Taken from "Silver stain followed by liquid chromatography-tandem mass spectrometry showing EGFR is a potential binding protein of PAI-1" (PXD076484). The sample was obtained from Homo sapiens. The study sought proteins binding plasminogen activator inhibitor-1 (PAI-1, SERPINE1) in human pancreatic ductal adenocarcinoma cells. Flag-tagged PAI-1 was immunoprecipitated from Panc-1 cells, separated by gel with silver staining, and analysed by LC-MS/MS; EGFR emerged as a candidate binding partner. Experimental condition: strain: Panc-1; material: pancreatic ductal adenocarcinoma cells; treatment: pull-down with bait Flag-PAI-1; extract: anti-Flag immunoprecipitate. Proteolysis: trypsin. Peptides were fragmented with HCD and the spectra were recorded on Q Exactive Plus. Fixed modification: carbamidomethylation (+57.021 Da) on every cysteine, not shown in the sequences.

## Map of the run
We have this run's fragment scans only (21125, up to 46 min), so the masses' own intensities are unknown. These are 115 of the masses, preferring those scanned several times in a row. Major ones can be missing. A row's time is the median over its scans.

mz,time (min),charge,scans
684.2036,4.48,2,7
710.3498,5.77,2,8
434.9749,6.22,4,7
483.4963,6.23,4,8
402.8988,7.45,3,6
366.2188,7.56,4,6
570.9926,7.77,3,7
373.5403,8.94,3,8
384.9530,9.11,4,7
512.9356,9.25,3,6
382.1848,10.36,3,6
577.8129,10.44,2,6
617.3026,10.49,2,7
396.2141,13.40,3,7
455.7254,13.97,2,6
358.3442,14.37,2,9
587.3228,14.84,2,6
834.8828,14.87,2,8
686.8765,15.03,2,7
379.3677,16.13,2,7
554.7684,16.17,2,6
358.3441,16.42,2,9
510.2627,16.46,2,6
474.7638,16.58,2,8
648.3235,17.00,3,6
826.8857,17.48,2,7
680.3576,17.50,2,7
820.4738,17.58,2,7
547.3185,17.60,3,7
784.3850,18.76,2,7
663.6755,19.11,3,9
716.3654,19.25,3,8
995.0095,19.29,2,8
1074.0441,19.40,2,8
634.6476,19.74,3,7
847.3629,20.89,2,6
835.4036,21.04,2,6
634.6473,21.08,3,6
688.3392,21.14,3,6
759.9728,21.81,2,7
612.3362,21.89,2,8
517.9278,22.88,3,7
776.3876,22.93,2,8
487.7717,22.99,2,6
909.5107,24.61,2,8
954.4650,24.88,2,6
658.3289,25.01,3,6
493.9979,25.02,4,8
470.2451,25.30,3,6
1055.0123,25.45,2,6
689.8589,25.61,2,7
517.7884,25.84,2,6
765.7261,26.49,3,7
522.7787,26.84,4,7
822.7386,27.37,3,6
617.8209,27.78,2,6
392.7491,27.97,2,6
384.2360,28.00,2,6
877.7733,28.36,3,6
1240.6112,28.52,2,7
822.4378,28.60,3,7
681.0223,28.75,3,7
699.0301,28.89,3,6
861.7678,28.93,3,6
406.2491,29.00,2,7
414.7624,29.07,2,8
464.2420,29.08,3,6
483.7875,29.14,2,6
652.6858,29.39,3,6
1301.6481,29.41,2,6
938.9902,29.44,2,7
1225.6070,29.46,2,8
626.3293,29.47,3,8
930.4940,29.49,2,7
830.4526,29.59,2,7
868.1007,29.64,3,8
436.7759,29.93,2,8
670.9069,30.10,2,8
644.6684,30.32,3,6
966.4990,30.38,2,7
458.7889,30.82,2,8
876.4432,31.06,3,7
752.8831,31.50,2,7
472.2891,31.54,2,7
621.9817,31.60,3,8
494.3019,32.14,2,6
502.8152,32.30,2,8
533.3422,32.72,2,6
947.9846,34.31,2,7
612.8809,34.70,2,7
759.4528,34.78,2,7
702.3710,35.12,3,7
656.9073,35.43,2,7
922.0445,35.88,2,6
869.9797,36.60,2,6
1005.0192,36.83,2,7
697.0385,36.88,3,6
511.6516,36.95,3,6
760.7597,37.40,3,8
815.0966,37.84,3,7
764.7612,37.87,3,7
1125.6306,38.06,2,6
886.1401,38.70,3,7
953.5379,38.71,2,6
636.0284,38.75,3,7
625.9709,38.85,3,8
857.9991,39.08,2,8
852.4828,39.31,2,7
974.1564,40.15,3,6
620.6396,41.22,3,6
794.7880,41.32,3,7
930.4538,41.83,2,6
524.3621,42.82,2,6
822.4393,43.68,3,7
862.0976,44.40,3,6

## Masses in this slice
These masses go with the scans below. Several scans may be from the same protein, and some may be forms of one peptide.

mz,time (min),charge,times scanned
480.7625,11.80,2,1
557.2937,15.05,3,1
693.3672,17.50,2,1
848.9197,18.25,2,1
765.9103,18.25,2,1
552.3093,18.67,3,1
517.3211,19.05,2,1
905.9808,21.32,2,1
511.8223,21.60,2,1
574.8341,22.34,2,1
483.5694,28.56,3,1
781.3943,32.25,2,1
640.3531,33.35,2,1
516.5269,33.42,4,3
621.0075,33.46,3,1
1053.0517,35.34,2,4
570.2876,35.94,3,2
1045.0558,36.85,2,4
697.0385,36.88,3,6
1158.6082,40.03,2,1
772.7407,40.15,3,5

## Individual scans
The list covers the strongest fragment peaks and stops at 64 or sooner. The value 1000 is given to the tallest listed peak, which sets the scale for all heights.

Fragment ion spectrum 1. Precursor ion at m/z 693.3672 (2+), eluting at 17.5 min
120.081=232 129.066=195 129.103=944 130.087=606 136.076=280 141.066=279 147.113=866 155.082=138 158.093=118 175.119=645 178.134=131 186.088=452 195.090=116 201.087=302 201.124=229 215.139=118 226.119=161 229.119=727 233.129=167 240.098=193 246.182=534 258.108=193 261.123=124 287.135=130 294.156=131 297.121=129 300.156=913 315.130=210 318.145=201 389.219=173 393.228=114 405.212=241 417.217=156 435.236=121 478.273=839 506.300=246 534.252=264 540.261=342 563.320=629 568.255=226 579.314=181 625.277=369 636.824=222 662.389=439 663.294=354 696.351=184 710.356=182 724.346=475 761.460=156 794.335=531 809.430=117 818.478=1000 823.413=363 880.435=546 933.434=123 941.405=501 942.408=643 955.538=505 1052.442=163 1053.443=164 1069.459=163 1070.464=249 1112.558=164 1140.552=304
Fragment ions:
* 818.478 = y(8)+
* 129.103 = y(1)-H2O+
* 300.156 = b(3)+
* 147.113 = y(1)+
* 478.273 = y(9)++
* 229.119 = b(2)+
* 563.320 = y(5)+
* 130.087 = y(1)-NH3+
* 880.435 = b(9)+
* 246.182 = y(2)+
* 955.538 = y(9)+
* 724.346 = b(7)+
* 662.389 = y(6)+
* 625.277 = b(6)+
* 823.413 = b(8)+
* 540.261 = a(5)+
* 1140.552 = b(11)+
* 136.076 = imm(Y)
* 506.300 = y(4)+
* 201.124 = a(2)+
* 568.255 = b(5)+
* 636.824 = y(12)++
* 318.145 = GPY internal
* 696.351 = a(7)+
* 579.314 = y(11)++
* 233.129 = PY-CO internal
* 1112.558 = a(11)+
* 761.460 = y(7)+
* 417.217 = VGPY internal
* 155.082 = GP internal
* 294.156 = HGV internal
* 261.123 = PY internal
* 195.090 = HG internal
* 393.228 = HGVV internal
Possible identities:
* IDAMHGVVGPYVK (99%)
Likely co-fragmented peptide: GGAEQFMEETER, 2+, precursor 692.30. Ions: y(1)+ 175.119, b(3)+ 186.088, b(4)+ 315.130, y(3)+ 405.212, y(4)+ 534.252, y(5)+ 663.294, y(6)+ 794.335, y(7)+ 941.405, y(8)+ 1069.459

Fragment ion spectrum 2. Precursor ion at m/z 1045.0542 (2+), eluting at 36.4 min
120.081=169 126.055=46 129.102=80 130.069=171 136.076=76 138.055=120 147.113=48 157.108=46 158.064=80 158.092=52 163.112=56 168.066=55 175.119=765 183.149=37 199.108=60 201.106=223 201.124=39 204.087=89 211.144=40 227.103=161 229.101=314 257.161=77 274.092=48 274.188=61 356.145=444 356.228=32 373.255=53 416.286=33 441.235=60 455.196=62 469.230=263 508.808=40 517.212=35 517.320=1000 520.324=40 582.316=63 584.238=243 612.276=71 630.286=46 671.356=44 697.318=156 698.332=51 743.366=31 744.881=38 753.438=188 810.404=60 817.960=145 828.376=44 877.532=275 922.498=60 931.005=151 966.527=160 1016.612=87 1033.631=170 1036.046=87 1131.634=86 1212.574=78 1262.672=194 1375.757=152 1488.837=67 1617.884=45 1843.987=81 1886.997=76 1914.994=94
Fragment ions:
* 517.320 = y(8)++
* 175.119 = y(1)+
* 356.145 = PEE internal
* 229.101 = b(2)+
* 877.532 = y(7)+
* 469.230 = PEEI internal
* 584.238 = b(5)+
* 201.106 = a(2)+
* 1262.672 = y(10)-NH3+
* 753.438 = y(12)++
* 130.069 = a(1)+
* 1033.631 = y(8)+
* 120.081 = imm(F)
* 227.103 = PE internal
* 966.527 = y(16)++
* 697.318 = b(6)+
* 1375.757 = y(11)-NH3+
* 931.005 = y(15)++
* 817.960 = y(13)++
* 1914.994 = b(16)+
* 1036.046 = precursor-H2O++
* 1016.612 = y(8)-NH3+
* 1131.634 = y(9)-NH3+
* 1843.987 = y(15)-NH3+
* 158.064 = b(1)+
* 1212.574 = b(10)+
* 257.161 = y(2)-NH3+
* 1886.997 = a(16)+
* 1488.837 = y(12)-NH3+
* 582.316 = PEEII internal
* 455.196 = b(4)+
* 274.188 = y(2)+
* 810.404 = b(7)+
* 199.108 = PE-CO internal
* 922.498 = y(15)-NH3++
* 373.255 = y(3)+
* 158.092 = y(1)-NH3+
* 157.108 = y(1)-H2O+
* 1617.884 = y(13)-NH3+
* 508.808 = y(8)-NH3++
* 520.324 = y(4)+
* 356.228 = y(3)-NH3+
Possible identities:
* (+26.02)-MAPEEIIMDRPFLFVVR (90%)

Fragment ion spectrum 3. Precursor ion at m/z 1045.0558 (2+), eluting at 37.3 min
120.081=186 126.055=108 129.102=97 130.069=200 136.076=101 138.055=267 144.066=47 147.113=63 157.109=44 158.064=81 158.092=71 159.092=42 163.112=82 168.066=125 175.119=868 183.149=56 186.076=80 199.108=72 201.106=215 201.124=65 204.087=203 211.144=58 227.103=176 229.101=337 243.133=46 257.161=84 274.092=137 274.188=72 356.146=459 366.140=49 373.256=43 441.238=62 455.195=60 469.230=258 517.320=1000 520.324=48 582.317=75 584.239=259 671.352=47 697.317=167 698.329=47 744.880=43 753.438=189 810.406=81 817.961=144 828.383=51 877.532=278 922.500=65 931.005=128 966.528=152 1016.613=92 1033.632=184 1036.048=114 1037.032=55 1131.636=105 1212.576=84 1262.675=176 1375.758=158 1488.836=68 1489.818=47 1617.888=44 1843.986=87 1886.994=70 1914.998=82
Same precursor as scan 2. Recurring here: that scan's y(4)+, y(7)+, y(8)+, y(8)++, y(12)++, y(13)++, y(15)++ and y(16)++.
Fragment ions:
* 517.320 = y(8)++
* 175.119 = y(1)+
* 356.146 = PEE internal
* 229.101 = b(2)+
* 877.532 = y(7)+
* 584.239 = b(5)+
* 469.230 = PEEI internal
* 201.106 = a(2)+
* 130.069 = a(1)+
* 753.438 = y(12)++
* 120.081 = imm(F)
* 1033.632 = y(8)+
* 1262.675 = y(10)-NH3+
* 227.103 = PE internal
* 697.317 = b(6)+
* 1375.758 = y(11)-NH3+
* 966.528 = y(16)++
* 817.961 = y(13)++
* 931.005 = y(15)++
* 1036.048 = precursor-H2O++
* 1131.636 = y(9)-NH3+
* 1016.613 = y(8)-NH3+
* 1843.986 = y(15)-NH3+
* 1212.576 = b(10)+
* 257.161 = y(2)-NH3+
* 1914.998 = b(16)+
* 158.064 = b(1)+
* 810.406 = b(7)+
* 582.317 = PEEII internal
* 274.188 = y(2)+
* 199.108 = PE-CO internal
* 158.092 = y(1)-NH3+
* 1886.994 = a(16)+
* 1488.836 = y(12)-NH3+
* 922.500 = y(15)-NH3++
* 455.195 = b(4)+
* 520.324 = y(4)+
* 243.133 = EI internal
* 157.109 = y(1)-H2O+
* 1617.888 = y(13)-NH3+
* 373.256 = y(3)+
Possible identities:
* (+26.02)-MAPEEIIMDRPFLFVVR (90%)

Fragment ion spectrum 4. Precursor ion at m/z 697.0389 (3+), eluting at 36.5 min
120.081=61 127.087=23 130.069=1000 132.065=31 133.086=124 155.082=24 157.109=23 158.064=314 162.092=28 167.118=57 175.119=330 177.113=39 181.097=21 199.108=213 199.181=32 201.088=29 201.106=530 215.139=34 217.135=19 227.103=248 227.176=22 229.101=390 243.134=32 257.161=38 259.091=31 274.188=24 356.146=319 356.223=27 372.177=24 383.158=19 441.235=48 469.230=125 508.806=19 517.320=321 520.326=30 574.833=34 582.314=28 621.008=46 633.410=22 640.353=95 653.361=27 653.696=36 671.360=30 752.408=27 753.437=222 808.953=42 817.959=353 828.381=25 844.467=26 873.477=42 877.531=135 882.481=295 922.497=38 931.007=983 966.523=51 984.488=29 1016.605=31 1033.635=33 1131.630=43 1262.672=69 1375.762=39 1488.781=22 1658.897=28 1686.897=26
Same neutral mass as scan 2, in a different charge state and at about the same time. Shared peaks include scan 2's y(4)+, y(7)+, y(8)+, y(8)++, y(12)++, y(13)++, y(15)++ and y(16)++.
Fragment ions:
* 130.069 = a(1)+
* 931.007 = y(15)++
* 201.106 = a(2)+
* 229.101 = b(2)+
* 817.959 = y(13)++
* 175.119 = y(1)+
* 517.320 = y(8)++
* 356.146 = PEE internal
* 158.064 = b(1)+
* 882.481 = y(14)++
* 227.103 = PE internal
* 753.437 = y(12)++
* 199.108 = PE-CO internal
* 877.531 = y(7)+
* 469.230 = PEEI internal
* 640.353 = y(10)++
* 1262.672 = y(10)-NH3+
* 120.081 = imm(F)
* 966.523 = y(16)++
* 621.008 = y(15)+++
* 1131.630 = y(9)-NH3+
* 808.953 = y(13)-H2O++
* 873.477 = y(14)-H2O++
* 1375.762 = y(11)-NH3+
* 257.161 = y(2)-NH3+
* 922.497 = y(15)-NH3++
* 215.139 = EI-CO internal
* 574.833 = y(9)++
* 1033.635 = y(8)+
* 199.181 = II-CO internal
* 243.134 = EI internal
* 259.091 = EE internal
* 1016.605 = y(8)-NH3+
* 520.326 = y(4)+
* 582.314 = PEEII internal
* 274.188 = y(2)+
* 372.177 = EEI internal
* 157.109 = y(1)-H2O+
* 633.410 = y(5)+
* 227.176 = II internal
* 508.806 = y(8)-NH3++
Possible identities:
* (+26.02)-MAPEEIIMDRPFLFVVR (85%)

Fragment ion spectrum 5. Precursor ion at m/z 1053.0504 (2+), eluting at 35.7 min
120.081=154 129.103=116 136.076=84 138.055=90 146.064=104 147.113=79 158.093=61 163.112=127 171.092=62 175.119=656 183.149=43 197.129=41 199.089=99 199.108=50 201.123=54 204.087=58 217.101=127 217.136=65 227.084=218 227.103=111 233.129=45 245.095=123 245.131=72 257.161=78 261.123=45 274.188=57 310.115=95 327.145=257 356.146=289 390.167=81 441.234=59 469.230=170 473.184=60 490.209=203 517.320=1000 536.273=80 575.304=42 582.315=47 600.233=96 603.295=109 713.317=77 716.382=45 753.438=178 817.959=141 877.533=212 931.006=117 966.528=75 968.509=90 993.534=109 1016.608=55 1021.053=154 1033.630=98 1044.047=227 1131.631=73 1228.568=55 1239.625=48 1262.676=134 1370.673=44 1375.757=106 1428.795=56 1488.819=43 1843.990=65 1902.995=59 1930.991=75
Against scan 3, this peptide measures about 15.99 Da heavier. Shared peaks include scan 3's y(2)+, y(7)+, y(8)+, y(8)++, y(12)++, y(13)++, y(15)++ and y(16)++. Moved by the same mass: that scan's b(2)+ to 245.095, b(5)+ to 600.233, b(6)+ to 713.317, b(10)+ to 1228.568, b(16)+ to 1930.991.
Fragment ions:
* 517.320 = y(8)++
* 175.119 = y(1)+
* 356.146 = PEE internal
* 1044.047 = precursor-H2O++
* 227.084 = b(2)-H2O+
* 877.533 = y(7)+
* 753.438 = y(12)++
* 469.230 = PEEI internal
* 120.081 = imm(F)
* 817.959 = y(13)++
* 1262.676 = y(10)-NH3+
* 217.101 = a(2)+
* 245.095 = b(2)+
* 931.006 = y(15)++
* 227.103 = PE internal
* 1375.757 = y(11)-NH3+
* 146.064 = a(1)+
* 1033.630 = y(8)+
* 600.233 = b(5)+
* 257.161 = y(2)-NH3+
* 713.317 = b(6)+
* 966.528 = y(16)++
* 1930.991 = b(16)+
* 1131.631 = y(9)-NH3+
* 245.131 = IM internal
* 1843.990 = y(15)-NH3+
* 217.136 = IM-CO internal
* 158.093 = y(1)-NH3+
* 1902.995 = a(16)+
* 274.188 = y(2)+
* 1228.568 = b(10)+
* 1016.608 = y(8)-NH3+
* 199.108 = PE-CO internal
* 582.315 = PEEII internal
Possible identities:
* (+42.01)-MAPEEIIMDRPFLFVVR (85%)

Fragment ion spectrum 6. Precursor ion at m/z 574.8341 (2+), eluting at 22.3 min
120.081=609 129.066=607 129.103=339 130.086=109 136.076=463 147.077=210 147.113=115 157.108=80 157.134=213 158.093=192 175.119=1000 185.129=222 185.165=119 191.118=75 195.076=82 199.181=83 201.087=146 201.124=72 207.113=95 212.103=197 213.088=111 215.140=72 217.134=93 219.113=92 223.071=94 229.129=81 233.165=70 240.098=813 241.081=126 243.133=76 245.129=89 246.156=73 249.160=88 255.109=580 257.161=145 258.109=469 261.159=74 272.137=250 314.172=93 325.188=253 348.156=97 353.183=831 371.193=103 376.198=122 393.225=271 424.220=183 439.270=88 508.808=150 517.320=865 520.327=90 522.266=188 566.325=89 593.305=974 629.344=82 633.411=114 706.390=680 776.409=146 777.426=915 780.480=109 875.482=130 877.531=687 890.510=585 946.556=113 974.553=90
Compared with scan 2, the neutral mass is about 940.44 Da lighter. The peaks in common include that scan's y(1)+, y(4)+, y(7)+ and y(8)++. Moved by the same mass: scan 2's b(10)+ to 272.137 (b(2)+ here), b(16)+ to 974.553 (b(8)+ here).
Fragment ions:
* 175.119 = y(1)+
* 517.320 = y(8)++
* 877.531 = y(7)+
* 120.081 = imm(F)
* 255.109 = b(2)-NH3+
* 272.137 = b(2)+
* 158.093 = y(1)-NH3+
* 508.808 = y(8)-NH3++
* 776.409 = b(6)+
* 257.161 = y(2)-NH3+
* 875.482 = b(7)+
* 633.411 = y(5)+
* 946.556 = a(8)+
* 780.480 = y(6)+
* 974.553 = b(8)+
* 520.327 = y(4)+
* 566.325 = precursor-NH3++
* 439.270 = y(7)++
* 629.344 = b(5)+
* 157.108 = y(1)-H2O+
Possible identities:
* DRPFLFVVR (99%)

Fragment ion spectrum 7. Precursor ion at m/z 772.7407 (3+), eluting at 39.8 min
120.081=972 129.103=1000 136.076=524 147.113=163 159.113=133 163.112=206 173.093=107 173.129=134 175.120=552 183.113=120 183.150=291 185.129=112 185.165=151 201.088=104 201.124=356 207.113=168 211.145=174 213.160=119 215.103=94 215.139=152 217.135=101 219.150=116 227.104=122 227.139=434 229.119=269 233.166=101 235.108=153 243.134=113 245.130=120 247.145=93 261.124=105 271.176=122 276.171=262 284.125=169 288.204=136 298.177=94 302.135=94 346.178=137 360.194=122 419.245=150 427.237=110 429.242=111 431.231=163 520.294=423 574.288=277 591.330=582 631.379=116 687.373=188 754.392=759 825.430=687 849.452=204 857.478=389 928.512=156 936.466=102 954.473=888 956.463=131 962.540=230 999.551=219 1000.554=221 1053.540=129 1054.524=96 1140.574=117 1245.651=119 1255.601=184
Fragment ions:
* 120.081 = imm(F)
* 954.473 = y(8)+
* 754.392 = y(6)+
* 825.430 = y(7)+
* 591.330 = y(5)+
* 175.120 = y(1)+
* 136.076 = imm(Y)
* 520.294 = b(4)+
* 201.124 = TV internal
* 574.288 = PFTVE internal
* 229.119 = VE internal
* 276.171 = b(2)+
* 962.540 = b(8)+
* 849.452 = b(7)+
* 687.373 = PFTVEI internal
* 1255.601 = y(11)+
* 284.125 = VDS-H2O internal
* 207.113 = AY-CO internal
* 235.108 = AY internal
* 215.139 = EI-CO internal
* 185.165 = IV-CO internal
* 419.245 = y(3)+
* 346.178 = PFT internal
* 288.204 = y(2)+
* 173.129 = TV-CO internal
* 1053.540 = y(9)+
* 271.176 = y(2)-NH3+
* 183.113 = TV-H2O internal
* 245.130 = PF internal
* 213.160 = IV internal
* 1245.651 = b(11)-H2O+
* 1140.574 = y(10)+
* 243.134 = EI internal
* 173.093 = AT internal
* 201.088 = EA internal
* 936.466 = y(8)-H2O+
* 217.135 = PF-CO internal
* 302.135 = VDS internal
* 215.103 = VD internal
Possible identities:
* FKPFTVEIVDSVEAYATMLR (99%)

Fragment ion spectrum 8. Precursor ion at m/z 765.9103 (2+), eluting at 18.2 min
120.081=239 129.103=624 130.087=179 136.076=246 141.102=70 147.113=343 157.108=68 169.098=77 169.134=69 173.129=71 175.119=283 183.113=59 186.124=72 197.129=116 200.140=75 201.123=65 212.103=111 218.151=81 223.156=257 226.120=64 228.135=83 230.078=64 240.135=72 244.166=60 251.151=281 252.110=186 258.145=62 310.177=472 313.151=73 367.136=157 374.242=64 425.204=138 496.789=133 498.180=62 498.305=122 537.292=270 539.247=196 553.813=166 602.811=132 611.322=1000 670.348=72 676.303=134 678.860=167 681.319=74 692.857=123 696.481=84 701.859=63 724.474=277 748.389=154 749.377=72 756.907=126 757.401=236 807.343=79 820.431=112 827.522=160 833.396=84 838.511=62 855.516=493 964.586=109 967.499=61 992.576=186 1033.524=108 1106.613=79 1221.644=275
Fragment ions:
* 611.322 = b(10)++
* 129.103 = y(1)-H2O+
* 855.516 = b(7)+
* 310.177 = y(2)+
* 147.113 = y(1)+
* 724.474 = b(6)+
* 1221.644 = b(10)+
* 136.076 = imm(Y)
* 757.401 = precursor-NH3++
* 539.247 = y(4)+
* 252.110 = HN internal
* 992.576 = b(8)+
* 130.087 = y(1)-NH3+
* 678.860 = y(11)-H2O++
* 553.813 = b(9)++
* 827.522 = a(7)+
* 367.136 = HND internal
* 425.204 = y(3)+
* 676.303 = y(5)+
* 496.789 = b(8)++
* 602.811 = b(10)-NH3++
* 756.907 = precursor-H2O++
* 692.857 = b(11)++
* 498.305 = b(4)+
* 1033.524 = y(8)+
* 696.481 = a(6)+
* 1106.613 = b(9)+
* 807.343 = y(6)+
* 230.078 = ND internal
* 498.180 = MHND internal
Possible identities:
* RLVELLMHNDYK (99%)

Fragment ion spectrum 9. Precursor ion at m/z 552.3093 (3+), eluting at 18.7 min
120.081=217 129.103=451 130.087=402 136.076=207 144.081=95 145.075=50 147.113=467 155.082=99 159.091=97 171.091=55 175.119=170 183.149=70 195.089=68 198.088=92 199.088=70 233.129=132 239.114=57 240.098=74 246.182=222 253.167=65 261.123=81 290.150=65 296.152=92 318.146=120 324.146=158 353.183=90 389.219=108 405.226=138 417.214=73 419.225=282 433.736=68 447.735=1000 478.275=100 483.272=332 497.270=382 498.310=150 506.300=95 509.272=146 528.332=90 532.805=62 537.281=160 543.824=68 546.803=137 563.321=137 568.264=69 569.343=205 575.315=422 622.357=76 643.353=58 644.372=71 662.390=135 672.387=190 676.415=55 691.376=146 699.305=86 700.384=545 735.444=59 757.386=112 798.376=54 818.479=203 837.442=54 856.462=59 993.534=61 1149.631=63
Compared with scan 1, this peptide measures about 269.19 Da heavier. The peaks in common include that scan's y(1)+, y(2)+, y(4)+, y(5)+, y(6)+, y(8)+ and y(9)++. Shifted by that mass: scan 1's b(2)+ to 498.310 (b(4)+ here), b(3)+ to 569.343 (b(5)+ here), b(5)+ to 837.442 (b(7)+ here), b(7)+ to 993.534 (b(9)+ here), b(9)+ to 1149.631 (b(11)+ here).
Fragment ions:
* 447.735 = b(8)++
* 700.384 = b(6)+
* 147.113 = y(1)+
* 129.103 = y(1)-H2O+
* 575.315 = b(11)++
* 130.087 = y(1)-NH3+
* 497.270 = b(9)++
* 419.225 = b(7)++
* 246.182 = y(2)+
* 136.076 = imm(Y)
* 569.343 = b(5)+
* 818.479 = y(8)+
* 672.387 = a(6)+
* 498.310 = b(4)+
* 546.803 = b(10)++
* 563.321 = y(5)+
* 662.390 = y(6)+
* 233.129 = PY-CO internal
* 318.146 = GPY internal
* 478.275 = y(9)++
* 155.082 = GP internal
* 506.300 = y(4)+
* 261.123 = PY internal
* 417.214 = VGPY internal
* 195.089 = HG internal
* 253.167 = b(2)-NH3+
* 1149.631 = b(11)+
* 993.534 = b(9)+
* 837.442 = b(7)+
Possible identities:
* IRIDAMHGVVGPYVK (99%)

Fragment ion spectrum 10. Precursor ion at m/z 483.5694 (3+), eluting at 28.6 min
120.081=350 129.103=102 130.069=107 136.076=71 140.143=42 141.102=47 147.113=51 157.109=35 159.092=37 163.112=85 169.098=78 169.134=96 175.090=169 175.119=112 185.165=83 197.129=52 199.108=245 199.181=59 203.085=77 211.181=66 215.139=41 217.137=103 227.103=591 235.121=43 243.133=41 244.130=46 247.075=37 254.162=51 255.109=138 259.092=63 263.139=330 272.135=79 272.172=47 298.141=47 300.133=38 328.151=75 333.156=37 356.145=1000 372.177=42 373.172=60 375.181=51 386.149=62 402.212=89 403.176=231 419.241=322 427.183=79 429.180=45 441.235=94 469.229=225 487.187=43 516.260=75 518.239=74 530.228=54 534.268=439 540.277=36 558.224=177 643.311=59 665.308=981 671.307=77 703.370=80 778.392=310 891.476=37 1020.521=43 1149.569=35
Fragment ions:
* 356.145 = PEE internal
* 665.308 = y(5)+
* 227.103 = PE internal
* 534.268 = y(4)+
* 120.081 = imm(F)
* 263.139 = y(2)+
* 419.241 = y(3)+
* 778.392 = y(6)+
* 199.108 = PE-CO internal
* 403.176 = MDR internal
* 469.229 = PEEI internal
* 558.224 = b(5)+
* 175.090 = a(2)+
* 402.212 = y(3)-NH3+
* 427.183 = APEE internal
* 272.135 = DR internal
* 169.098 = AP internal
* 671.307 = b(6)+
* 203.085 = b(2)+
* 516.260 = y(4)-H2O+
* 259.092 = EE internal
* 643.311 = a(6)+
* 530.228 = a(5)+
* 254.162 = RP internal
* 141.102 = AP-CO internal
* 298.141 = APE internal
* 429.180 = b(4)+
* 1020.521 = y(8)+
* 372.177 = EEI internal
* 243.133 = EI internal
* 215.139 = EI-CO internal
* 891.476 = y(7)+
* 247.075 = MD internal
* 333.156 = y(5)++
* 1149.569 = y(9)+
Possible identities:
* MAPEEIIMDRPF (99%)

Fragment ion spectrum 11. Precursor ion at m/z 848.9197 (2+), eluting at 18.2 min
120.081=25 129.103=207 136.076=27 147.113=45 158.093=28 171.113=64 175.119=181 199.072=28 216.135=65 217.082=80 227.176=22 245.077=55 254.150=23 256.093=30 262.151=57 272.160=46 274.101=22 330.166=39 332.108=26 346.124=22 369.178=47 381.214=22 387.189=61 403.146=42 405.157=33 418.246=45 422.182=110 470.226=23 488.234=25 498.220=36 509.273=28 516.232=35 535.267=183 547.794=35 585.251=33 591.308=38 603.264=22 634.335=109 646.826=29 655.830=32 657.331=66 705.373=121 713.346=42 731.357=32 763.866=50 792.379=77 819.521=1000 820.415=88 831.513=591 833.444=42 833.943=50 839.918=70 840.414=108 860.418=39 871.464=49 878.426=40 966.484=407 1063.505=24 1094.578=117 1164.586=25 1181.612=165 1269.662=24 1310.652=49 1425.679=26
Fragment ions:
* 966.484 = y(8)+
* 535.267 = y(4)+
* 175.119 = y(1)+
* 1181.612 = y(10)+
* 705.373 = y(6)+
* 1094.578 = y(9)+
* 422.182 = y(3)+
* 634.335 = y(5)+
* 840.414 = precursor-NH3++
* 217.082 = TD internal
* 792.379 = y(14)++
* 839.918 = precursor-H2O++
* 216.135 = SK internal
* 171.113 = b(2)+
* 387.189 = b(4)+
* 262.151 = y(2)+
* 245.077 = DE internal
* 763.866 = y(13)++
* 1310.652 = y(11)+
* 369.178 = b(4)-H2O+
* 272.160 = b(3)+
* 713.346 = y(12)++
* 403.146 = GTDE internal
* 878.426 = b(8)+
* 860.418 = b(8)-H2O+
* 591.308 = y(10)++
* 498.220 = b(5)-H2O+
* 516.232 = b(5)+
* 547.794 = y(9)++
* 585.251 = b(6)-H2O+
* 405.157 = y(3)-NH3+
* 731.357 = b(7)+
* 655.830 = y(11)++
* 646.826 = y(11)-H2O++
* 158.093 = y(1)-NH3+
* 199.072 = TD-H2O internal
* 332.108 = DES internal
* 1425.679 = y(12)+
* 1164.586 = y(10)-NH3+
* 120.081 = imm(F)
* 488.234 = a(5)+
* 1063.505 = b(10)+
* 254.150 = b(3)-H2O+
* 346.124 = TDE internal
* 603.264 = b(6)+
Possible identities:
* LGTDESKFNAVLCSR (99%)

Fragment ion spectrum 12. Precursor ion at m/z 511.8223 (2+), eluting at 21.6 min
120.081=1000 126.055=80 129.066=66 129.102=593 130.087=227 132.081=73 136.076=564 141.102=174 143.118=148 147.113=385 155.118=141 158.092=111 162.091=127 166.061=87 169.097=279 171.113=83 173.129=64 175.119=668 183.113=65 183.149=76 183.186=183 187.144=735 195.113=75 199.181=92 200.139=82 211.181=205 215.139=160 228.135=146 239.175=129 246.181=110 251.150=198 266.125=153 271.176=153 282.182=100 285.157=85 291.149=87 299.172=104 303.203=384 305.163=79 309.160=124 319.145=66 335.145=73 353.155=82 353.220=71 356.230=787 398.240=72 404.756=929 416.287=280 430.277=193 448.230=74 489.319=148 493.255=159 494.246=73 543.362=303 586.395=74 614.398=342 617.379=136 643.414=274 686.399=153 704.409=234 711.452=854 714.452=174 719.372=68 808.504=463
Fragment ions:
* 404.756 = y(8)++
* 711.452 = y(7)+
* 356.230 = y(7)++
* 187.144 = a(2)+
* 175.119 = y(1)+
* 808.504 = y(8)+
* 614.398 = y(6)+
* 543.362 = y(5)+
* 430.277 = y(4)+
* 215.139 = b(2)+
* 271.176 = y(2)-NH3+
* 158.092 = y(1)-NH3+
* 282.182 = PAL internal
* 353.220 = PALA internal
Possible identities:
* TLPPALAALR (99%)

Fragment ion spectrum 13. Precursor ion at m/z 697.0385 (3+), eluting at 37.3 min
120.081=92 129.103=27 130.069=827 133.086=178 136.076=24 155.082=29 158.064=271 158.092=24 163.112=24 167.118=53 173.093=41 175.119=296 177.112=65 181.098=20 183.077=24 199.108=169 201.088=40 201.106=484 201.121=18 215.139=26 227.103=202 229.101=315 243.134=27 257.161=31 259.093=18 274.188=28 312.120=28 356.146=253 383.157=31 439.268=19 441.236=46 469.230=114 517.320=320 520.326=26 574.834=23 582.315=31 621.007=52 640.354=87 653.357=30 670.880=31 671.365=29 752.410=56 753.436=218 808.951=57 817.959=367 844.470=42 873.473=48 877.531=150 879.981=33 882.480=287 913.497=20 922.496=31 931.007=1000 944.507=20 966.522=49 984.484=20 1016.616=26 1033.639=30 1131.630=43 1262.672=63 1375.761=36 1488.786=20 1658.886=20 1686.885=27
The same neutral mass as scan 2, at another charge. Shared peaks include scan 2's y(4)+, y(7)+, y(8)+, y(8)++, y(12)++, y(13)++, y(15)++ and y(16)++.
Fragment ions:
* 931.007 = y(15)++
* 130.069 = a(1)+
* 201.106 = a(2)+
* 817.959 = y(13)++
* 517.320 = y(8)++
* 229.101 = b(2)+
* 175.119 = y(1)+
* 882.480 = y(14)++
* 158.064 = b(1)+
* 356.146 = PEE internal
* 753.436 = y(12)++
* 227.103 = PE internal
* 199.108 = PE-CO internal
* 877.531 = y(7)+
* 469.230 = PEEI internal
* 120.081 = imm(F)
* 640.354 = y(10)++
* 1262.672 = y(10)-NH3+
* 808.951 = y(13)-H2O++
* 621.007 = y(15)+++
* 966.522 = y(16)++
* 873.473 = y(14)-H2O++
* 1131.630 = y(9)-NH3+
* 1375.761 = y(11)-NH3+
* 257.161 = y(2)-NH3+
* 582.315 = PEEII internal
* 922.496 = y(15)-NH3++
* 1033.639 = y(8)+
* 274.188 = y(2)+
* 243.134 = EI internal
* 520.326 = y(4)+
* 215.139 = EI-CO internal
* 158.092 = y(1)-NH3+
* 574.834 = y(9)++
* 439.268 = y(7)++
* 259.093 = EE internal
Possible identities:
* (+26.02)-MAPEEIIMDRPFLFVVR (90%)

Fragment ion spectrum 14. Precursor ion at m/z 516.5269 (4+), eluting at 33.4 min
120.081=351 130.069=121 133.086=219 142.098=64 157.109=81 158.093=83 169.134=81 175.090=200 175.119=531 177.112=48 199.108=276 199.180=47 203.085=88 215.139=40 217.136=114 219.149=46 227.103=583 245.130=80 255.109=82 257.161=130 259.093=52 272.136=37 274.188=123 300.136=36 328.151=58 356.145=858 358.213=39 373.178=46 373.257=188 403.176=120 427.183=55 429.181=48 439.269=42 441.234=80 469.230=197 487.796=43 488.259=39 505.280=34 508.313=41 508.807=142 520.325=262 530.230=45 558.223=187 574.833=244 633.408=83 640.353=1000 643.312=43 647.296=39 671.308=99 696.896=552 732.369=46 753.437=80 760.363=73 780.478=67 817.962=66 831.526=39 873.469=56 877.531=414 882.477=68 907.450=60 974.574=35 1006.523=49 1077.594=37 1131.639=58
Relative to scan 13, the neutral mass is about 26.02 Da lighter. Recurring here: scan 13's y(4)+, y(7)+, y(7)++, y(9)++, y(10)++, y(12)++, y(13)++ and y(14)++. Moved by the same mass: scan 13's b(2)+ to 203.085.
Fragment ions:
* 640.353 = y(10)++
* 356.145 = PEE internal
* 227.103 = PE internal
* 696.896 = y(11)++
* 175.119 = y(1)+
* 877.531 = y(7)+
* 120.081 = imm(F)
* 199.108 = PE-CO internal
* 520.325 = y(4)+
* 574.833 = y(9)++
* 175.090 = a(2)+
* 469.230 = PEEI internal
* 373.257 = y(3)+
* 558.223 = b(5)+
* 508.807 = y(8)-NH3++
* 257.161 = y(2)-NH3+
* 274.188 = y(2)+
* 403.176 = MDR internal
* 217.136 = IM-CO internal
* 671.308 = b(6)+
* 203.085 = b(2)+
* 633.408 = y(5)+
* 158.093 = y(1)-NH3+
* 157.109 = y(1)-H2O+
* 245.130 = IM internal
* 753.437 = y(12)++
* 882.477 = y(14)++
* 780.478 = y(6)+
* 817.962 = y(13)++
* 1131.639 = y(9)-NH3+
* 873.469 = y(14)-H2O++
* 427.183 = APEE internal
* 259.093 = EE internal
* 429.181 = b(4)+
* 530.230 = a(5)+
* 643.312 = a(6)+
* 439.269 = y(7)++
* 358.213 = PFL internal
* 272.136 = DR internal
* 300.136 = b(3)+
* 505.280 = PFLF internal
Possible identities:
* MAPEEIIMDRPFLFVVR (99%)

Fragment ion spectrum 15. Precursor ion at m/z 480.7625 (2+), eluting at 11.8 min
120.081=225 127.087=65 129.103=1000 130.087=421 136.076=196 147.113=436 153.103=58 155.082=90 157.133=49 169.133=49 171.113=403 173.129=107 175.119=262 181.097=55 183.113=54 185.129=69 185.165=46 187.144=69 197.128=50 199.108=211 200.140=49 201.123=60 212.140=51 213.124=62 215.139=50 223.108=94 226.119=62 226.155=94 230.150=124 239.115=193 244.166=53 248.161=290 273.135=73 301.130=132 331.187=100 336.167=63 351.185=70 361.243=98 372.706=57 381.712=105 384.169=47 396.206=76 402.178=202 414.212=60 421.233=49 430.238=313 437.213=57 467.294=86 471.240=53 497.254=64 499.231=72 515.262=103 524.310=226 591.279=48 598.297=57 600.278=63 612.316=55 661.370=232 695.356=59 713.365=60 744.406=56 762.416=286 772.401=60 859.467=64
Fragment ions:
* 129.103 = y(1)-H2O+
* 147.113 = y(1)+
* 130.087 = y(1)-NH3+
* 171.113 = a(2)+
* 430.238 = y(7)++
* 248.161 = y(2)+
* 762.416 = y(6)+
* 661.370 = y(5)+
* 524.310 = y(4)+
* 199.108 = b(2)+
* 402.178 = THY internal
* 136.076 = imm(Y)
* 239.115 = TH internal
* 301.130 = HY internal
* 230.150 = y(2)-H2O+
* 381.712 = y(6)++
* 515.262 = THYL internal
* 331.187 = y(5)++
* 361.243 = y(3)+
* 273.135 = HY-CO internal
* 499.231 = PTHY internal
* 187.144 = LT-CO internal
* 859.467 = y(7)+
* 600.278 = b(5)+
* 336.167 = PTH internal
* 713.365 = b(6)+
* 414.212 = HYL internal
* 695.356 = b(6)-H2O+
* 437.213 = b(4)+
* 372.706 = y(6)-H2O++
* 744.406 = y(6)-H2O+
* 181.097 = b(2)-H2O+
* 612.316 = PTHYL internal
* 197.128 = LT-H2O internal
* 215.139 = LT internal
* 421.233 = y(7)-H2O++
* 384.169 = THY-H2O internal
Possible identities:
* TPTHYLTK (99%)

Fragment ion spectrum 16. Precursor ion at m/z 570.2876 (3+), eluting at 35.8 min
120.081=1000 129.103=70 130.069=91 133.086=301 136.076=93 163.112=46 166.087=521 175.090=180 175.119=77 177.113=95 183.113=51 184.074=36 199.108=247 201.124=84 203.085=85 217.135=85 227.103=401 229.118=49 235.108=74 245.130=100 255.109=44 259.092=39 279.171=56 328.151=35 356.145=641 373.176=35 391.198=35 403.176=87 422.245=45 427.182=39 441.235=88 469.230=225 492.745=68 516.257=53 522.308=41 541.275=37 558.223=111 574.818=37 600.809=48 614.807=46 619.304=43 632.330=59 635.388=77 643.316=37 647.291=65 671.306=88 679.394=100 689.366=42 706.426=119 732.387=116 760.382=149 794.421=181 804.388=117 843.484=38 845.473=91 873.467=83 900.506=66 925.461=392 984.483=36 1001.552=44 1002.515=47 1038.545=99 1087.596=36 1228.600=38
Relative to scan 10, this peptide measures about 260.15 Da heavier. The peaks in common include that scan's b(2)+, b(5)+ and b(6)+. Moved by the same mass: that scan's y(3)+ to 679.394 (y(5)+ here), y(4)+ to 794.421 (y(6)+ here), y(5)+ to 925.461 (y(7)+ here), y(6)+ to 1038.545 (y(8)+ here).
Fragment ions:
* 120.081 = imm(F)
* 356.145 = PEE internal
* 166.087 = y(1)+
* 925.461 = y(7)+
* 469.230 = PEEI internal
* 794.421 = y(6)+
* 175.090 = a(2)+
* 558.223 = b(5)+
* 679.394 = y(5)+
* 1038.545 = y(8)+
* 671.306 = b(6)+
* 403.176 = MDR internal
* 203.085 = b(2)+
* 632.330 = y(10)-NH3++
* 279.171 = y(2)+
* 516.257 = IMDR internal
* 427.182 = APEE internal
* 643.316 = a(6)+
Possible identities:
* MAPEEIIMDRPFLF (99%)

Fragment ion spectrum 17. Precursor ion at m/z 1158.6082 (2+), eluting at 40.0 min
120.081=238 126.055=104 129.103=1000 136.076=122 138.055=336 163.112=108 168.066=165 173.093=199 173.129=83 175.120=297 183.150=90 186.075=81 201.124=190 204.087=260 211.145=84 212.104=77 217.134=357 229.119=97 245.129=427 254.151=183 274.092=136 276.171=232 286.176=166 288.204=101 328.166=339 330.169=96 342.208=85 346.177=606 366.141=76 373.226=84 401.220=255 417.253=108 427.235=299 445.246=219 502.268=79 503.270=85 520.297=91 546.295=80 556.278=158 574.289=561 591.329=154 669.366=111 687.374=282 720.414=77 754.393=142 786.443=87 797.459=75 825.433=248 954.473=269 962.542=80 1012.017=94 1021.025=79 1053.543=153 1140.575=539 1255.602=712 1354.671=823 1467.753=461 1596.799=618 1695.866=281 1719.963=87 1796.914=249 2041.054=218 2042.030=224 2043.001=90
Same neutral mass as scan 7, at another charge and at about the same time. Recurring here: that scan's y(2)+, y(5)+, y(6)+, y(7)+, y(8)+, y(9)+, y(10)+ and y(11)+.
Fragment ions:
* 1354.671 = y(12)+
* 1255.602 = y(11)+
* 1596.799 = y(14)+
* 346.177 = PFT internal
* 574.289 = PFTVE internal
* 1140.575 = y(10)+
* 1467.753 = y(13)+
* 245.129 = PF internal
* 217.134 = PF-CO internal
* 328.166 = PFT-H2O internal
* 175.120 = y(1)+
* 687.374 = PFTVEI internal
* 1695.866 = y(15)+
* 954.473 = y(8)+
* 1796.914 = b(16)+
* 825.433 = y(7)+
* 120.081 = imm(F)
* 276.171 = b(2)+
* 445.246 = PFTV internal
* 2041.054 = y(18)+
* 173.093 = AT internal
* 201.124 = TV internal
* 591.329 = y(5)+
* 1053.543 = y(9)+
* 754.393 = y(6)+
* 136.076 = imm(Y)
* 288.204 = y(2)+
* 229.119 = VE internal
* 330.169 = TVE internal
* 1012.017 = y(18)-H2O++
* 520.297 = b(4)+
* 503.270 = b(4)-NH3+
* 373.226 = b(3)+
* 173.129 = TV-CO internal
* 962.542 = b(8)+
* 1021.025 = y(18)++
* 720.414 = b(6)+
Possible identities:
* FKPFTVEIVDSVEAYATMLR (99%)

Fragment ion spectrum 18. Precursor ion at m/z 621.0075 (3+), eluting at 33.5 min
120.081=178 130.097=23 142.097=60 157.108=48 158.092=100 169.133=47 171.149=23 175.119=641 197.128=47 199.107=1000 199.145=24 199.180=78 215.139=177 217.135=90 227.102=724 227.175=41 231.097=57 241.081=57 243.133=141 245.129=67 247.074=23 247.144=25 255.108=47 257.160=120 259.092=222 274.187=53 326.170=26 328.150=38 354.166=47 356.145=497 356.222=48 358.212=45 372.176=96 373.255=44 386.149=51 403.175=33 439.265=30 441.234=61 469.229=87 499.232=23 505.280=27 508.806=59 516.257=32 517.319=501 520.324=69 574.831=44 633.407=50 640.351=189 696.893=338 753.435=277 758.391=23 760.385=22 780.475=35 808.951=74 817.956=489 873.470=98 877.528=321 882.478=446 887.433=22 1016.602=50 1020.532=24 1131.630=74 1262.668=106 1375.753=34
Relative to scan 14, the neutral mass is about 202.08 Da lighter. Shared peaks include that scan's y(7)+, y(7)++, y(9)++, y(10)++, y(11)++, y(12)++, y(13)++ and y(14)++. Shifted by that mass: that scan's b(4)+ to 227.102 (b(2)+ here), b(5)+ to 356.145 (b(3)+ here), b(6)+ to 469.229 (b(4)+ here).
Fragment ions:
* 199.107 = a(2)+
* 227.102 = b(2)+
* 175.119 = y(1)+
* 517.319 = y(8)++
* 356.145 = b(3)+
* 817.956 = y(13)++
* 882.478 = y(14)++
* 696.893 = y(11)++
* 877.528 = y(7)+
* 753.435 = y(12)++
* 259.092 = EE internal
* 640.351 = y(10)++
* 120.081 = imm(F)
* 215.139 = EI-CO internal
* 243.133 = EI internal
* 257.160 = y(2)-NH3+
* 1262.668 = y(10)-NH3+
* 158.092 = y(1)-NH3+
* 873.470 = y(14)-H2O++
* 372.176 = EEI internal
* 217.135 = IM-CO internal
* 469.229 = b(4)+
* 199.180 = II-CO internal
* 1131.630 = y(9)-NH3+
* 808.951 = y(13)-H2O++
* 520.324 = y(4)+
* 245.129 = IM internal
* 441.234 = a(4)+
* 508.806 = y(8)-NH3++
* 231.097 = EE-CO internal
* 241.081 = EE-H2O internal
* 274.187 = y(2)+
* 633.407 = y(5)+
* 1016.602 = y(8)-NH3+
* 157.108 = y(1)-H2O+
* 354.166 = EEI-H2O internal
* 358.212 = IIM internal
* 574.831 = y(9)++
* 373.255 = y(3)+
* 227.175 = II internal
* 328.150 = a(3)+
* 780.475 = y(6)+
* 1375.753 = y(11)-NH3+
* 403.175 = MDR internal
* 516.257 = IMDR internal
* 439.265 = y(7)++
* 505.280 = PFLF internal
* 247.144 = FV internal
* 199.145 = VV internal
* 247.074 = MD internal
* 171.149 = VV-CO internal
Possible identities:
* PEEIIMDRPFLFVVR (99%)

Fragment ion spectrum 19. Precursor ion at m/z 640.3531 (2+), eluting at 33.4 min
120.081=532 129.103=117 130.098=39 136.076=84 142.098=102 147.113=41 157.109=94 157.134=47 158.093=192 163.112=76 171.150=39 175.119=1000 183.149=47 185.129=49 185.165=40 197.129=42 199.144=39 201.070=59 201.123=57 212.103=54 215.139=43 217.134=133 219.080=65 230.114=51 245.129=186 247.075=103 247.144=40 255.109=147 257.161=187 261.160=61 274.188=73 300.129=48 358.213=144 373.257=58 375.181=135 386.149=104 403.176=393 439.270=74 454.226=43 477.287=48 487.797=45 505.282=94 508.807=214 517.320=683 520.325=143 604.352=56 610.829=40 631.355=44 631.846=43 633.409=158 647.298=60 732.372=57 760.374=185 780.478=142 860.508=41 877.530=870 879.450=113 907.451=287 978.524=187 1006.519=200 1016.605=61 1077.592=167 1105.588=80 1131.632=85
Against scan 6, the neutral mass is about 131.04 Da heavier. Shared peaks include scan 6's y(1)+, y(4)+, y(5)+, y(6)+, y(7)+, y(7)++ and y(8)++. Shifted by that mass: that scan's b(2)+ to 403.176 (b(3)+ here), b(6)+ to 907.451 (b(7)+ here), b(7)+ to 1006.519 (b(8)+ here), b(8)+ to 1105.588 (b(9)+ here).
Fragment ions:
* 175.119 = y(1)+
* 877.530 = y(7)+
* 517.320 = y(8)++
* 120.081 = imm(F)
* 403.176 = b(3)+
* 907.451 = b(7)+
* 508.807 = y(8)-NH3++
* 1006.519 = b(8)+
* 158.093 = y(1)-NH3+
* 257.161 = y(2)-NH3+
* 978.524 = a(8)+
* 245.129 = PF internal
* 1077.592 = a(9)+
* 633.409 = y(5)+
* 358.213 = PFL internal
* 520.325 = y(4)+
* 780.478 = y(6)+
* 375.181 = a(3)+
* 217.134 = PF-CO internal
* 879.450 = a(7)+
* 386.149 = b(3)-NH3+
* 247.075 = b(2)+
* 505.282 = PFLF internal
* 157.109 = y(1)-H2O+
* 1131.632 = y(9)-NH3+
* 1105.588 = b(9)+
* 439.270 = y(7)++
* 274.188 = y(2)+
* 219.080 = a(2)+
* 261.160 = FL internal
* 1016.605 = y(8)-NH3+
* 647.298 = b(5)+
* 373.257 = y(3)+
* 604.352 = PFLFV internal
* 631.846 = precursor-NH3++
* 454.226 = b(7)++
* 860.508 = y(7)-NH3+
* 247.144 = FV internal
* 171.150 = VV-CO internal
* 199.144 = VV internal
Possible identities:
* MDRPFLFVVR (99%)

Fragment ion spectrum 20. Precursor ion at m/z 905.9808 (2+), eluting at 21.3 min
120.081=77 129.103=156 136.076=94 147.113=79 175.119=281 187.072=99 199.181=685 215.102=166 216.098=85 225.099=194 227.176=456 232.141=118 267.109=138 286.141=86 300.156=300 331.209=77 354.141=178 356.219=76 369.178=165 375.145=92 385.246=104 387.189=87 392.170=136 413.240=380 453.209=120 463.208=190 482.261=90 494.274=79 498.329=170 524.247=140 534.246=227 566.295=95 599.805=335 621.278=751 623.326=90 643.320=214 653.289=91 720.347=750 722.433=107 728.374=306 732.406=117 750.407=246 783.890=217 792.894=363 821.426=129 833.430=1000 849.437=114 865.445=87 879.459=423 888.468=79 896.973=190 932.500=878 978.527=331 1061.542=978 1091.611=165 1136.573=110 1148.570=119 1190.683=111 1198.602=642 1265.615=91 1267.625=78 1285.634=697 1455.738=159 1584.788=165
Fragment ions:
* 833.430 = y(8)+
* 1061.542 = y(10)+
* 932.500 = y(9)+
* 621.278 = y(6)+
* 720.347 = y(7)+
* 1285.634 = y(12)+
* 199.181 = a(2)+
* 1198.602 = y(11)+
* 227.176 = b(2)+
* 879.459 = b(8)+
* 413.240 = b(4)+
* 792.894 = y(15)++
* 599.805 = y(11)++
* 978.527 = b(9)+
* 728.374 = y(14)++
* 300.156 = IEG internal
* 175.119 = y(1)+
* 534.246 = y(5)+
* 783.890 = y(15)-H2O++
* 643.320 = y(12)++
* 225.099 = SH internal
* 463.208 = y(4)+
* 896.973 = precursor-H2O++
* 354.141 = SHE internal
* 1091.611 = b(10)+
* 1584.788 = y(15)+
* 1455.738 = y(14)+
* 267.109 = HE internal
* 392.170 = y(3)+
* 453.209 = SHEV internal
* 232.141 = y(2)+
* 732.406 = b(7)-H2O+
* 849.437 = y(16)++
* 1190.683 = b(11)+
* 385.246 = a(4)+
* 187.072 = EG internal
* 375.145 = y(3)-NH3+
* 387.189 = EGLS internal
* 1267.625 = y(12)-H2O+
* 356.219 = b(3)+
Possible identities:
* LIEGLSHEVIVSAACGR (99%)

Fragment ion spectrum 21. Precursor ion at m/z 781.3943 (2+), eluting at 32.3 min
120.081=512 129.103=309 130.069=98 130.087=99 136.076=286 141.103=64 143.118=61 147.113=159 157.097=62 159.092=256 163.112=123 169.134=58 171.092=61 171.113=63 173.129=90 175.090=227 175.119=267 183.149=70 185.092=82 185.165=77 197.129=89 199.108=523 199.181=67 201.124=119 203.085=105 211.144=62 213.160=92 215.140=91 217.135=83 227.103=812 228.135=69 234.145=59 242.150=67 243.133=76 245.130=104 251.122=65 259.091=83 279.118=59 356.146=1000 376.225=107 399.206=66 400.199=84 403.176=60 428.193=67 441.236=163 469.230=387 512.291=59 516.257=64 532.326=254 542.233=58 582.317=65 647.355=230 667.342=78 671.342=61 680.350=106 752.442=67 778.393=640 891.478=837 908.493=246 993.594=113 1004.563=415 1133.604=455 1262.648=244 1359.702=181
Compared with scan 10, this peptide measures about 113.09 Da heavier. Shared peaks include scan 10's b(2)+. Shifted by that mass: that scan's y(2)+ to 376.225 (y(3)+ here), y(3)+ to 532.326 (y(4)+ here), y(4)+ to 647.355 (y(5)+ here), y(5)+ to 778.393 (y(6)+ here), y(6)+ to 891.478 (y(7)+ here).
Fragment ions:
* 356.146 = PEE internal
* 891.478 = y(7)+
* 778.393 = y(6)+
* 120.081 = imm(F)
* 1133.604 = y(9)+
* 1004.563 = y(8)+
* 469.230 = PEEI internal
* 532.326 = y(4)+
* 1262.648 = y(10)+
* 647.355 = y(5)+
* 175.090 = a(2)+
* 1359.702 = y(11)+
* 376.225 = y(3)+
* 680.350 = y(11)++
* 203.085 = b(2)+
* 582.317 = PEEII internal
* 516.257 = IMDR internal
* 403.176 = MDR internal
Possible identities:
* MAPEEIIMDRPFL (99%)

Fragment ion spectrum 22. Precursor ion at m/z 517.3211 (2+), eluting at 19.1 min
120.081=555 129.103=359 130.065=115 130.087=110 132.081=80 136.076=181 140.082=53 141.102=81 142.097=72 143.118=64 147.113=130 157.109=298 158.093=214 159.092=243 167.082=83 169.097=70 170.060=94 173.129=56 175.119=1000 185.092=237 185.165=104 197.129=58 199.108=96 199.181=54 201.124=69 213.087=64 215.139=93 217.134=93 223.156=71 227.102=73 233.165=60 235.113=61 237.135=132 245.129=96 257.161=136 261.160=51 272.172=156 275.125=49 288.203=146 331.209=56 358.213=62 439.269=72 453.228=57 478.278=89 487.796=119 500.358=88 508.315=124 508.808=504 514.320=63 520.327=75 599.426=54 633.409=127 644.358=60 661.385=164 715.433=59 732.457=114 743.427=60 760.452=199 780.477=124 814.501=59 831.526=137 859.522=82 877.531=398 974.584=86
Relative to scan 6, the neutral mass is about 115.03 Da lighter. Shared peaks include scan 6's y(1)+, y(4)+, y(5)+, y(6)+, y(7)+ and y(7)++. Shifted by that mass: scan 6's b(5)+ to 514.320 (b(4)+ here), b(6)+ to 661.385 (b(5)+ here), b(7)+ to 760.452 (b(6)+ here), b(8)+ to 859.522 (b(7)+ here).
Fragment ions:
* 175.119 = y(1)+
* 120.081 = imm(F)
* 508.808 = precursor-NH3++
* 877.531 = y(7)+
* 157.109 = y(1)-H2O+
* 158.093 = y(1)-NH3+
* 760.452 = b(6)+
* 661.385 = b(5)+
* 831.526 = a(7)+
* 257.161 = y(2)-NH3+
* 237.135 = b(2)-NH3+
* 633.409 = y(5)+
* 780.477 = y(6)+
* 508.315 = precursor-H2O++
* 732.457 = a(6)+
* 245.129 = PF internal
* 217.134 = PF-CO internal
* 859.522 = b(7)+
* 520.327 = y(4)+
* 439.269 = y(7)++
* 514.320 = b(4)+
* 358.213 = PFL internal
* 644.358 = b(5)-NH3+
* 743.427 = b(6)-NH3+
* 233.165 = FL-CO internal
* 261.160 = FL internal
Possible identities:
* RPFLFVVR (99%)

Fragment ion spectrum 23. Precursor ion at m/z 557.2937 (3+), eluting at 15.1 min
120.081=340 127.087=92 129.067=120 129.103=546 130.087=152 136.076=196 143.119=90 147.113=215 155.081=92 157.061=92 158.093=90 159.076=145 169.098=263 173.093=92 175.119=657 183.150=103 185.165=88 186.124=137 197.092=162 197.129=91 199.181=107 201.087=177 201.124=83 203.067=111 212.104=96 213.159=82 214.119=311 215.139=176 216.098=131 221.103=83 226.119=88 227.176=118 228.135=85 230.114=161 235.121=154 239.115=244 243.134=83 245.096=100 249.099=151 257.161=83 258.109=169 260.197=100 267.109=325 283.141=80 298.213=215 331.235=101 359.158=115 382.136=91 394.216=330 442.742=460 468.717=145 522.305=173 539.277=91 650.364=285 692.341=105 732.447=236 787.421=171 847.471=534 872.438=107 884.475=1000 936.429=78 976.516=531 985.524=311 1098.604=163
Fragment ions:
* 884.475 = y(7)+
* 175.119 = y(1)+
* 442.742 = y(7)++
* 120.081 = imm(F)
* 394.216 = y(6)++
* 214.119 = b(2)+
* 985.524 = y(8)+
* 650.364 = y(5)+
* 522.305 = y(4)+
* 787.421 = y(6)+
* 258.109 = GAE internal
* 1098.604 = y(9)+
* 197.092 = b(2)-NH3+
* 230.114 = TGA internal
* 186.124 = a(2)+
* 359.158 = TGAE internal
* 212.104 = TGA-H2O internal
* 158.093 = y(1)-NH3+
* 257.161 = y(2)-NH3+
Possible identities:
* VNTGAELTPHQTFVR (99%)

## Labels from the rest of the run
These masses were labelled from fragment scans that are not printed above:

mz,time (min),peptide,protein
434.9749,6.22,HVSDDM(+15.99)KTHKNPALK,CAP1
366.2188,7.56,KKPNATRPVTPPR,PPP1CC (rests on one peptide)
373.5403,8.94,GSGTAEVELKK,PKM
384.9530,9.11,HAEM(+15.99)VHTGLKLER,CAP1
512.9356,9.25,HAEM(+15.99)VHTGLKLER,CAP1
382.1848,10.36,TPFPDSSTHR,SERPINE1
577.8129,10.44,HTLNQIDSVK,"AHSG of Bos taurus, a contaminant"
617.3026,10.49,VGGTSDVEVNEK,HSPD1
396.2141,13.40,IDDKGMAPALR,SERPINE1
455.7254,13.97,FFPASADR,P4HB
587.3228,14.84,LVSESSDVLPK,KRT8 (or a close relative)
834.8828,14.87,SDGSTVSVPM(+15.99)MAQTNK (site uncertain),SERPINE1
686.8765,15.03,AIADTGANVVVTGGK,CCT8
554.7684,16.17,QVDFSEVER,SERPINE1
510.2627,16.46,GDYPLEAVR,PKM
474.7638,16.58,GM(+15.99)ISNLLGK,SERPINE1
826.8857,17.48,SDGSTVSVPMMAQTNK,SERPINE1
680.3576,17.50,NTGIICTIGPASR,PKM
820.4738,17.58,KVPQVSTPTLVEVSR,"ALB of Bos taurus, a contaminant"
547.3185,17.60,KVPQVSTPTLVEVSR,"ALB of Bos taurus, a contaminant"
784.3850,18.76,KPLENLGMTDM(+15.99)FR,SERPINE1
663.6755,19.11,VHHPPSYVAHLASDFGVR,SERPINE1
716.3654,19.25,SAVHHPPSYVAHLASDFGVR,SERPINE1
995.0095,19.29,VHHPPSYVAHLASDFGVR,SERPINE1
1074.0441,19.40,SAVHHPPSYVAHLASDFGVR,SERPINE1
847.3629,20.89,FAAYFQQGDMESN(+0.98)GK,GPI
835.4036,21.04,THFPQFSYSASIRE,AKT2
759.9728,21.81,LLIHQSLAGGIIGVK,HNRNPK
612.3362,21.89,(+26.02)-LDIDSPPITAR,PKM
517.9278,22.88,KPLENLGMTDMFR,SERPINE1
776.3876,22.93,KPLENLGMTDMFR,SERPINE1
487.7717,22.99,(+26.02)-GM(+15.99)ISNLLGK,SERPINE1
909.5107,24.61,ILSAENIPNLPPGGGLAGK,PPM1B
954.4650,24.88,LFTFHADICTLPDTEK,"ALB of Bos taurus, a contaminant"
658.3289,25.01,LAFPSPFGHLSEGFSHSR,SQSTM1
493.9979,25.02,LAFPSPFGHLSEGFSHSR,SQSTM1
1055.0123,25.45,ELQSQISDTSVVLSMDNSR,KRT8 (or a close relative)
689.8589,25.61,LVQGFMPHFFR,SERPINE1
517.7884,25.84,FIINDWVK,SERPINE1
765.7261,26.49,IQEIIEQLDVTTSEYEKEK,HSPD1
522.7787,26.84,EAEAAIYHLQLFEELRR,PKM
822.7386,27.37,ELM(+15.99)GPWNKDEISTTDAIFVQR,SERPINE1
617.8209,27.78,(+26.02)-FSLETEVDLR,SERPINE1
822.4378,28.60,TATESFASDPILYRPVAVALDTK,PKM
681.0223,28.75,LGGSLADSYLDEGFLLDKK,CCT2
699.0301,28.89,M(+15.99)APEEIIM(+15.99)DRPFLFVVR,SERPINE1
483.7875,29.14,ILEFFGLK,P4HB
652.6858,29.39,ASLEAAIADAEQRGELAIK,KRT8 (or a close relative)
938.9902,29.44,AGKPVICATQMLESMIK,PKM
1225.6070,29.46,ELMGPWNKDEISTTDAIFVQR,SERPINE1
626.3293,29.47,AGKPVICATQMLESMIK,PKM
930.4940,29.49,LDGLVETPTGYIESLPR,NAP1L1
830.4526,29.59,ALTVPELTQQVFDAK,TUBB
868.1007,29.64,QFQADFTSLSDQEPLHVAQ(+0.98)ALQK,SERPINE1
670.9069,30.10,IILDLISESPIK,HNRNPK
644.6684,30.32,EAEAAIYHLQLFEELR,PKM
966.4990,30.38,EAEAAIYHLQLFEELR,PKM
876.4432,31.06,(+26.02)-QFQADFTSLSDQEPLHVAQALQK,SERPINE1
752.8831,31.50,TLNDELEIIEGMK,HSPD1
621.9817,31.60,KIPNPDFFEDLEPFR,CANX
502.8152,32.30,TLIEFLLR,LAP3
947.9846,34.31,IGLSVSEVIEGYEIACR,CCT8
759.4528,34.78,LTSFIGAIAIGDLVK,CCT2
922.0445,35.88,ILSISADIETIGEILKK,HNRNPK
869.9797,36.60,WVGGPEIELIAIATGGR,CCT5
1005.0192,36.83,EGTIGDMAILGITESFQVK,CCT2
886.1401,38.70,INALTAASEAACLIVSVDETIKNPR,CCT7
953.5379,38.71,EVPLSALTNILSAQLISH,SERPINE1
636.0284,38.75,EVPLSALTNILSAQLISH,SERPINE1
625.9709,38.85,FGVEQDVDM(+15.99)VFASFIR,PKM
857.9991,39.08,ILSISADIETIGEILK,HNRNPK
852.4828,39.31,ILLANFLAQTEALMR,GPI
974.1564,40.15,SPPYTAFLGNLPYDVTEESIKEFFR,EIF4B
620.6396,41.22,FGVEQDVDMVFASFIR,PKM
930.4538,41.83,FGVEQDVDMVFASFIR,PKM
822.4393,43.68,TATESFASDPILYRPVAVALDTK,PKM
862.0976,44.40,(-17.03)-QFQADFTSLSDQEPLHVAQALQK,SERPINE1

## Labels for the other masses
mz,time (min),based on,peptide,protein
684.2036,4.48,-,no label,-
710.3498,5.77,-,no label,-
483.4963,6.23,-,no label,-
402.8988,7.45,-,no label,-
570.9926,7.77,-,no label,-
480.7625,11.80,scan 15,TPTHYLTK,RPN2
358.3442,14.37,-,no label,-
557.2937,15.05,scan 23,VNTGAELTPHQTFVR,RPN2
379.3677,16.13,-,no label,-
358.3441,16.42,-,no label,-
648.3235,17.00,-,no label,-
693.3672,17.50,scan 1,IDAMHGVVGPYVK,PGM1
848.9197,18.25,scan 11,LGTDESKFNAVLCSR,ANXA11
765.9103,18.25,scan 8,RLVELLMHNDYK,KPNA6 (or a close relative)
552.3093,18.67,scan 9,IRIDAMHGVVGPYVK,PGM1
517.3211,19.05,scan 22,RPFLFVVR,SERPINE1
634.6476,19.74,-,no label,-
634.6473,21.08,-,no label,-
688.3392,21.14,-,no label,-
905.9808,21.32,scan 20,LIEGLSHEVIVSAACGR,RCC2
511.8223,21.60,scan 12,TLPPALAALR,RABGGTA
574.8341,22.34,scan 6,DRPFLFVVR,SERPINE1
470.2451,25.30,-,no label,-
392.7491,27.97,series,"likely an ethoxylated polymer, one of a series with steps of C2H4O",-
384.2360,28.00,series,"likely an ethoxylated polymer, one of a series with steps of C2H4O",-
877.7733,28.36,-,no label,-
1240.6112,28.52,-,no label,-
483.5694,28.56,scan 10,MAPEEIIMDRPF,SERPINE1
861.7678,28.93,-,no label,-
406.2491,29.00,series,"likely an ethoxylated polymer, one of a series with steps of C2H4O",-
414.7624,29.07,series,"likely an ethoxylated polymer, one of a series with steps of C2H4O",-
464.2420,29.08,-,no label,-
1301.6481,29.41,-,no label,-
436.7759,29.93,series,"likely an ethoxylated polymer, one of a series with steps of C2H4O",-
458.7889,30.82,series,"likely an ethoxylated polymer, one of a series with steps of C2H4O",-
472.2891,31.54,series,"likely an ethoxylated polymer, one of a series with steps of C2H4O",-
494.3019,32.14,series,"likely an ethoxylated polymer, one of a series with steps of C2H4O",-
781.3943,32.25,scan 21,MAPEEIIMDRPFL,SERPINE1
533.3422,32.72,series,"likely an ethoxylated polymer, one of a series with steps of C2H4O",-
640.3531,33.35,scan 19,MDRPFLFVVR,SERPINE1
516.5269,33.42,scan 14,MAPEEIIMDRPFLFVVR,SERPINE1
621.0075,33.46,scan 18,PEEIIMDRPFLFVVR,SERPINE1
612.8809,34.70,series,"likely an ethoxylated polymer, one of a series with steps of C2H4O",-
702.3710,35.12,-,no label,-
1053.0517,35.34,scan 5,(+42.01)-MAPEEIIMDRPFLFVVR,SERPINE1
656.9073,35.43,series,"likely an ethoxylated polymer, one of a series with steps of C2H4O",-
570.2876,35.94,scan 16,MAPEEIIMDRPFLF,SERPINE1
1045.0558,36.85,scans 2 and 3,(+26.02)-MAPEEIIMDRPFLFVVR,SERPINE1
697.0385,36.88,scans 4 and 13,(+26.02)-MAPEEIIMDRPFLFVVR,SERPINE1
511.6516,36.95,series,"likely an ethoxylated polymer, one of a series with steps of C2H4O",-
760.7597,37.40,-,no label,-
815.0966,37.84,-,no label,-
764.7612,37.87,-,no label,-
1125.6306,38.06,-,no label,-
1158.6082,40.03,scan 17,FKPFTVEIVDSVEAYATMLR,PGM1
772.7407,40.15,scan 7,FKPFTVEIVDSVEAYATMLR,PGM1
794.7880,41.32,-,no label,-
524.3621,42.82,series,"likely an ethoxylated polymer, one of a series with steps of C2H4O",-

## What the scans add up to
- Scans 1, 7, 9 and 17: 3 peptides of Phosphoglucomutase-1 (PGM1, P36871). These scans cover residues 181-200 and 220-234 of its 562 residues.
- Scans 2, 3, 4, 5, 6, 10, 13, 14, 16, 18, 19, 21 and 22: 8 peptides of Plasminogen activator inhibitor 1 (SERPINE1, P05121). These scans cover residues 370-386 of its 402 residues.
- Scans 15 and 23: 2 peptides of Dolichyl-diphosphooligosaccharide--protein glycosyltransferase subunit 2 (RPN2, P04844). These scans cover residues 24-31 and 423-437 of its 631 residues.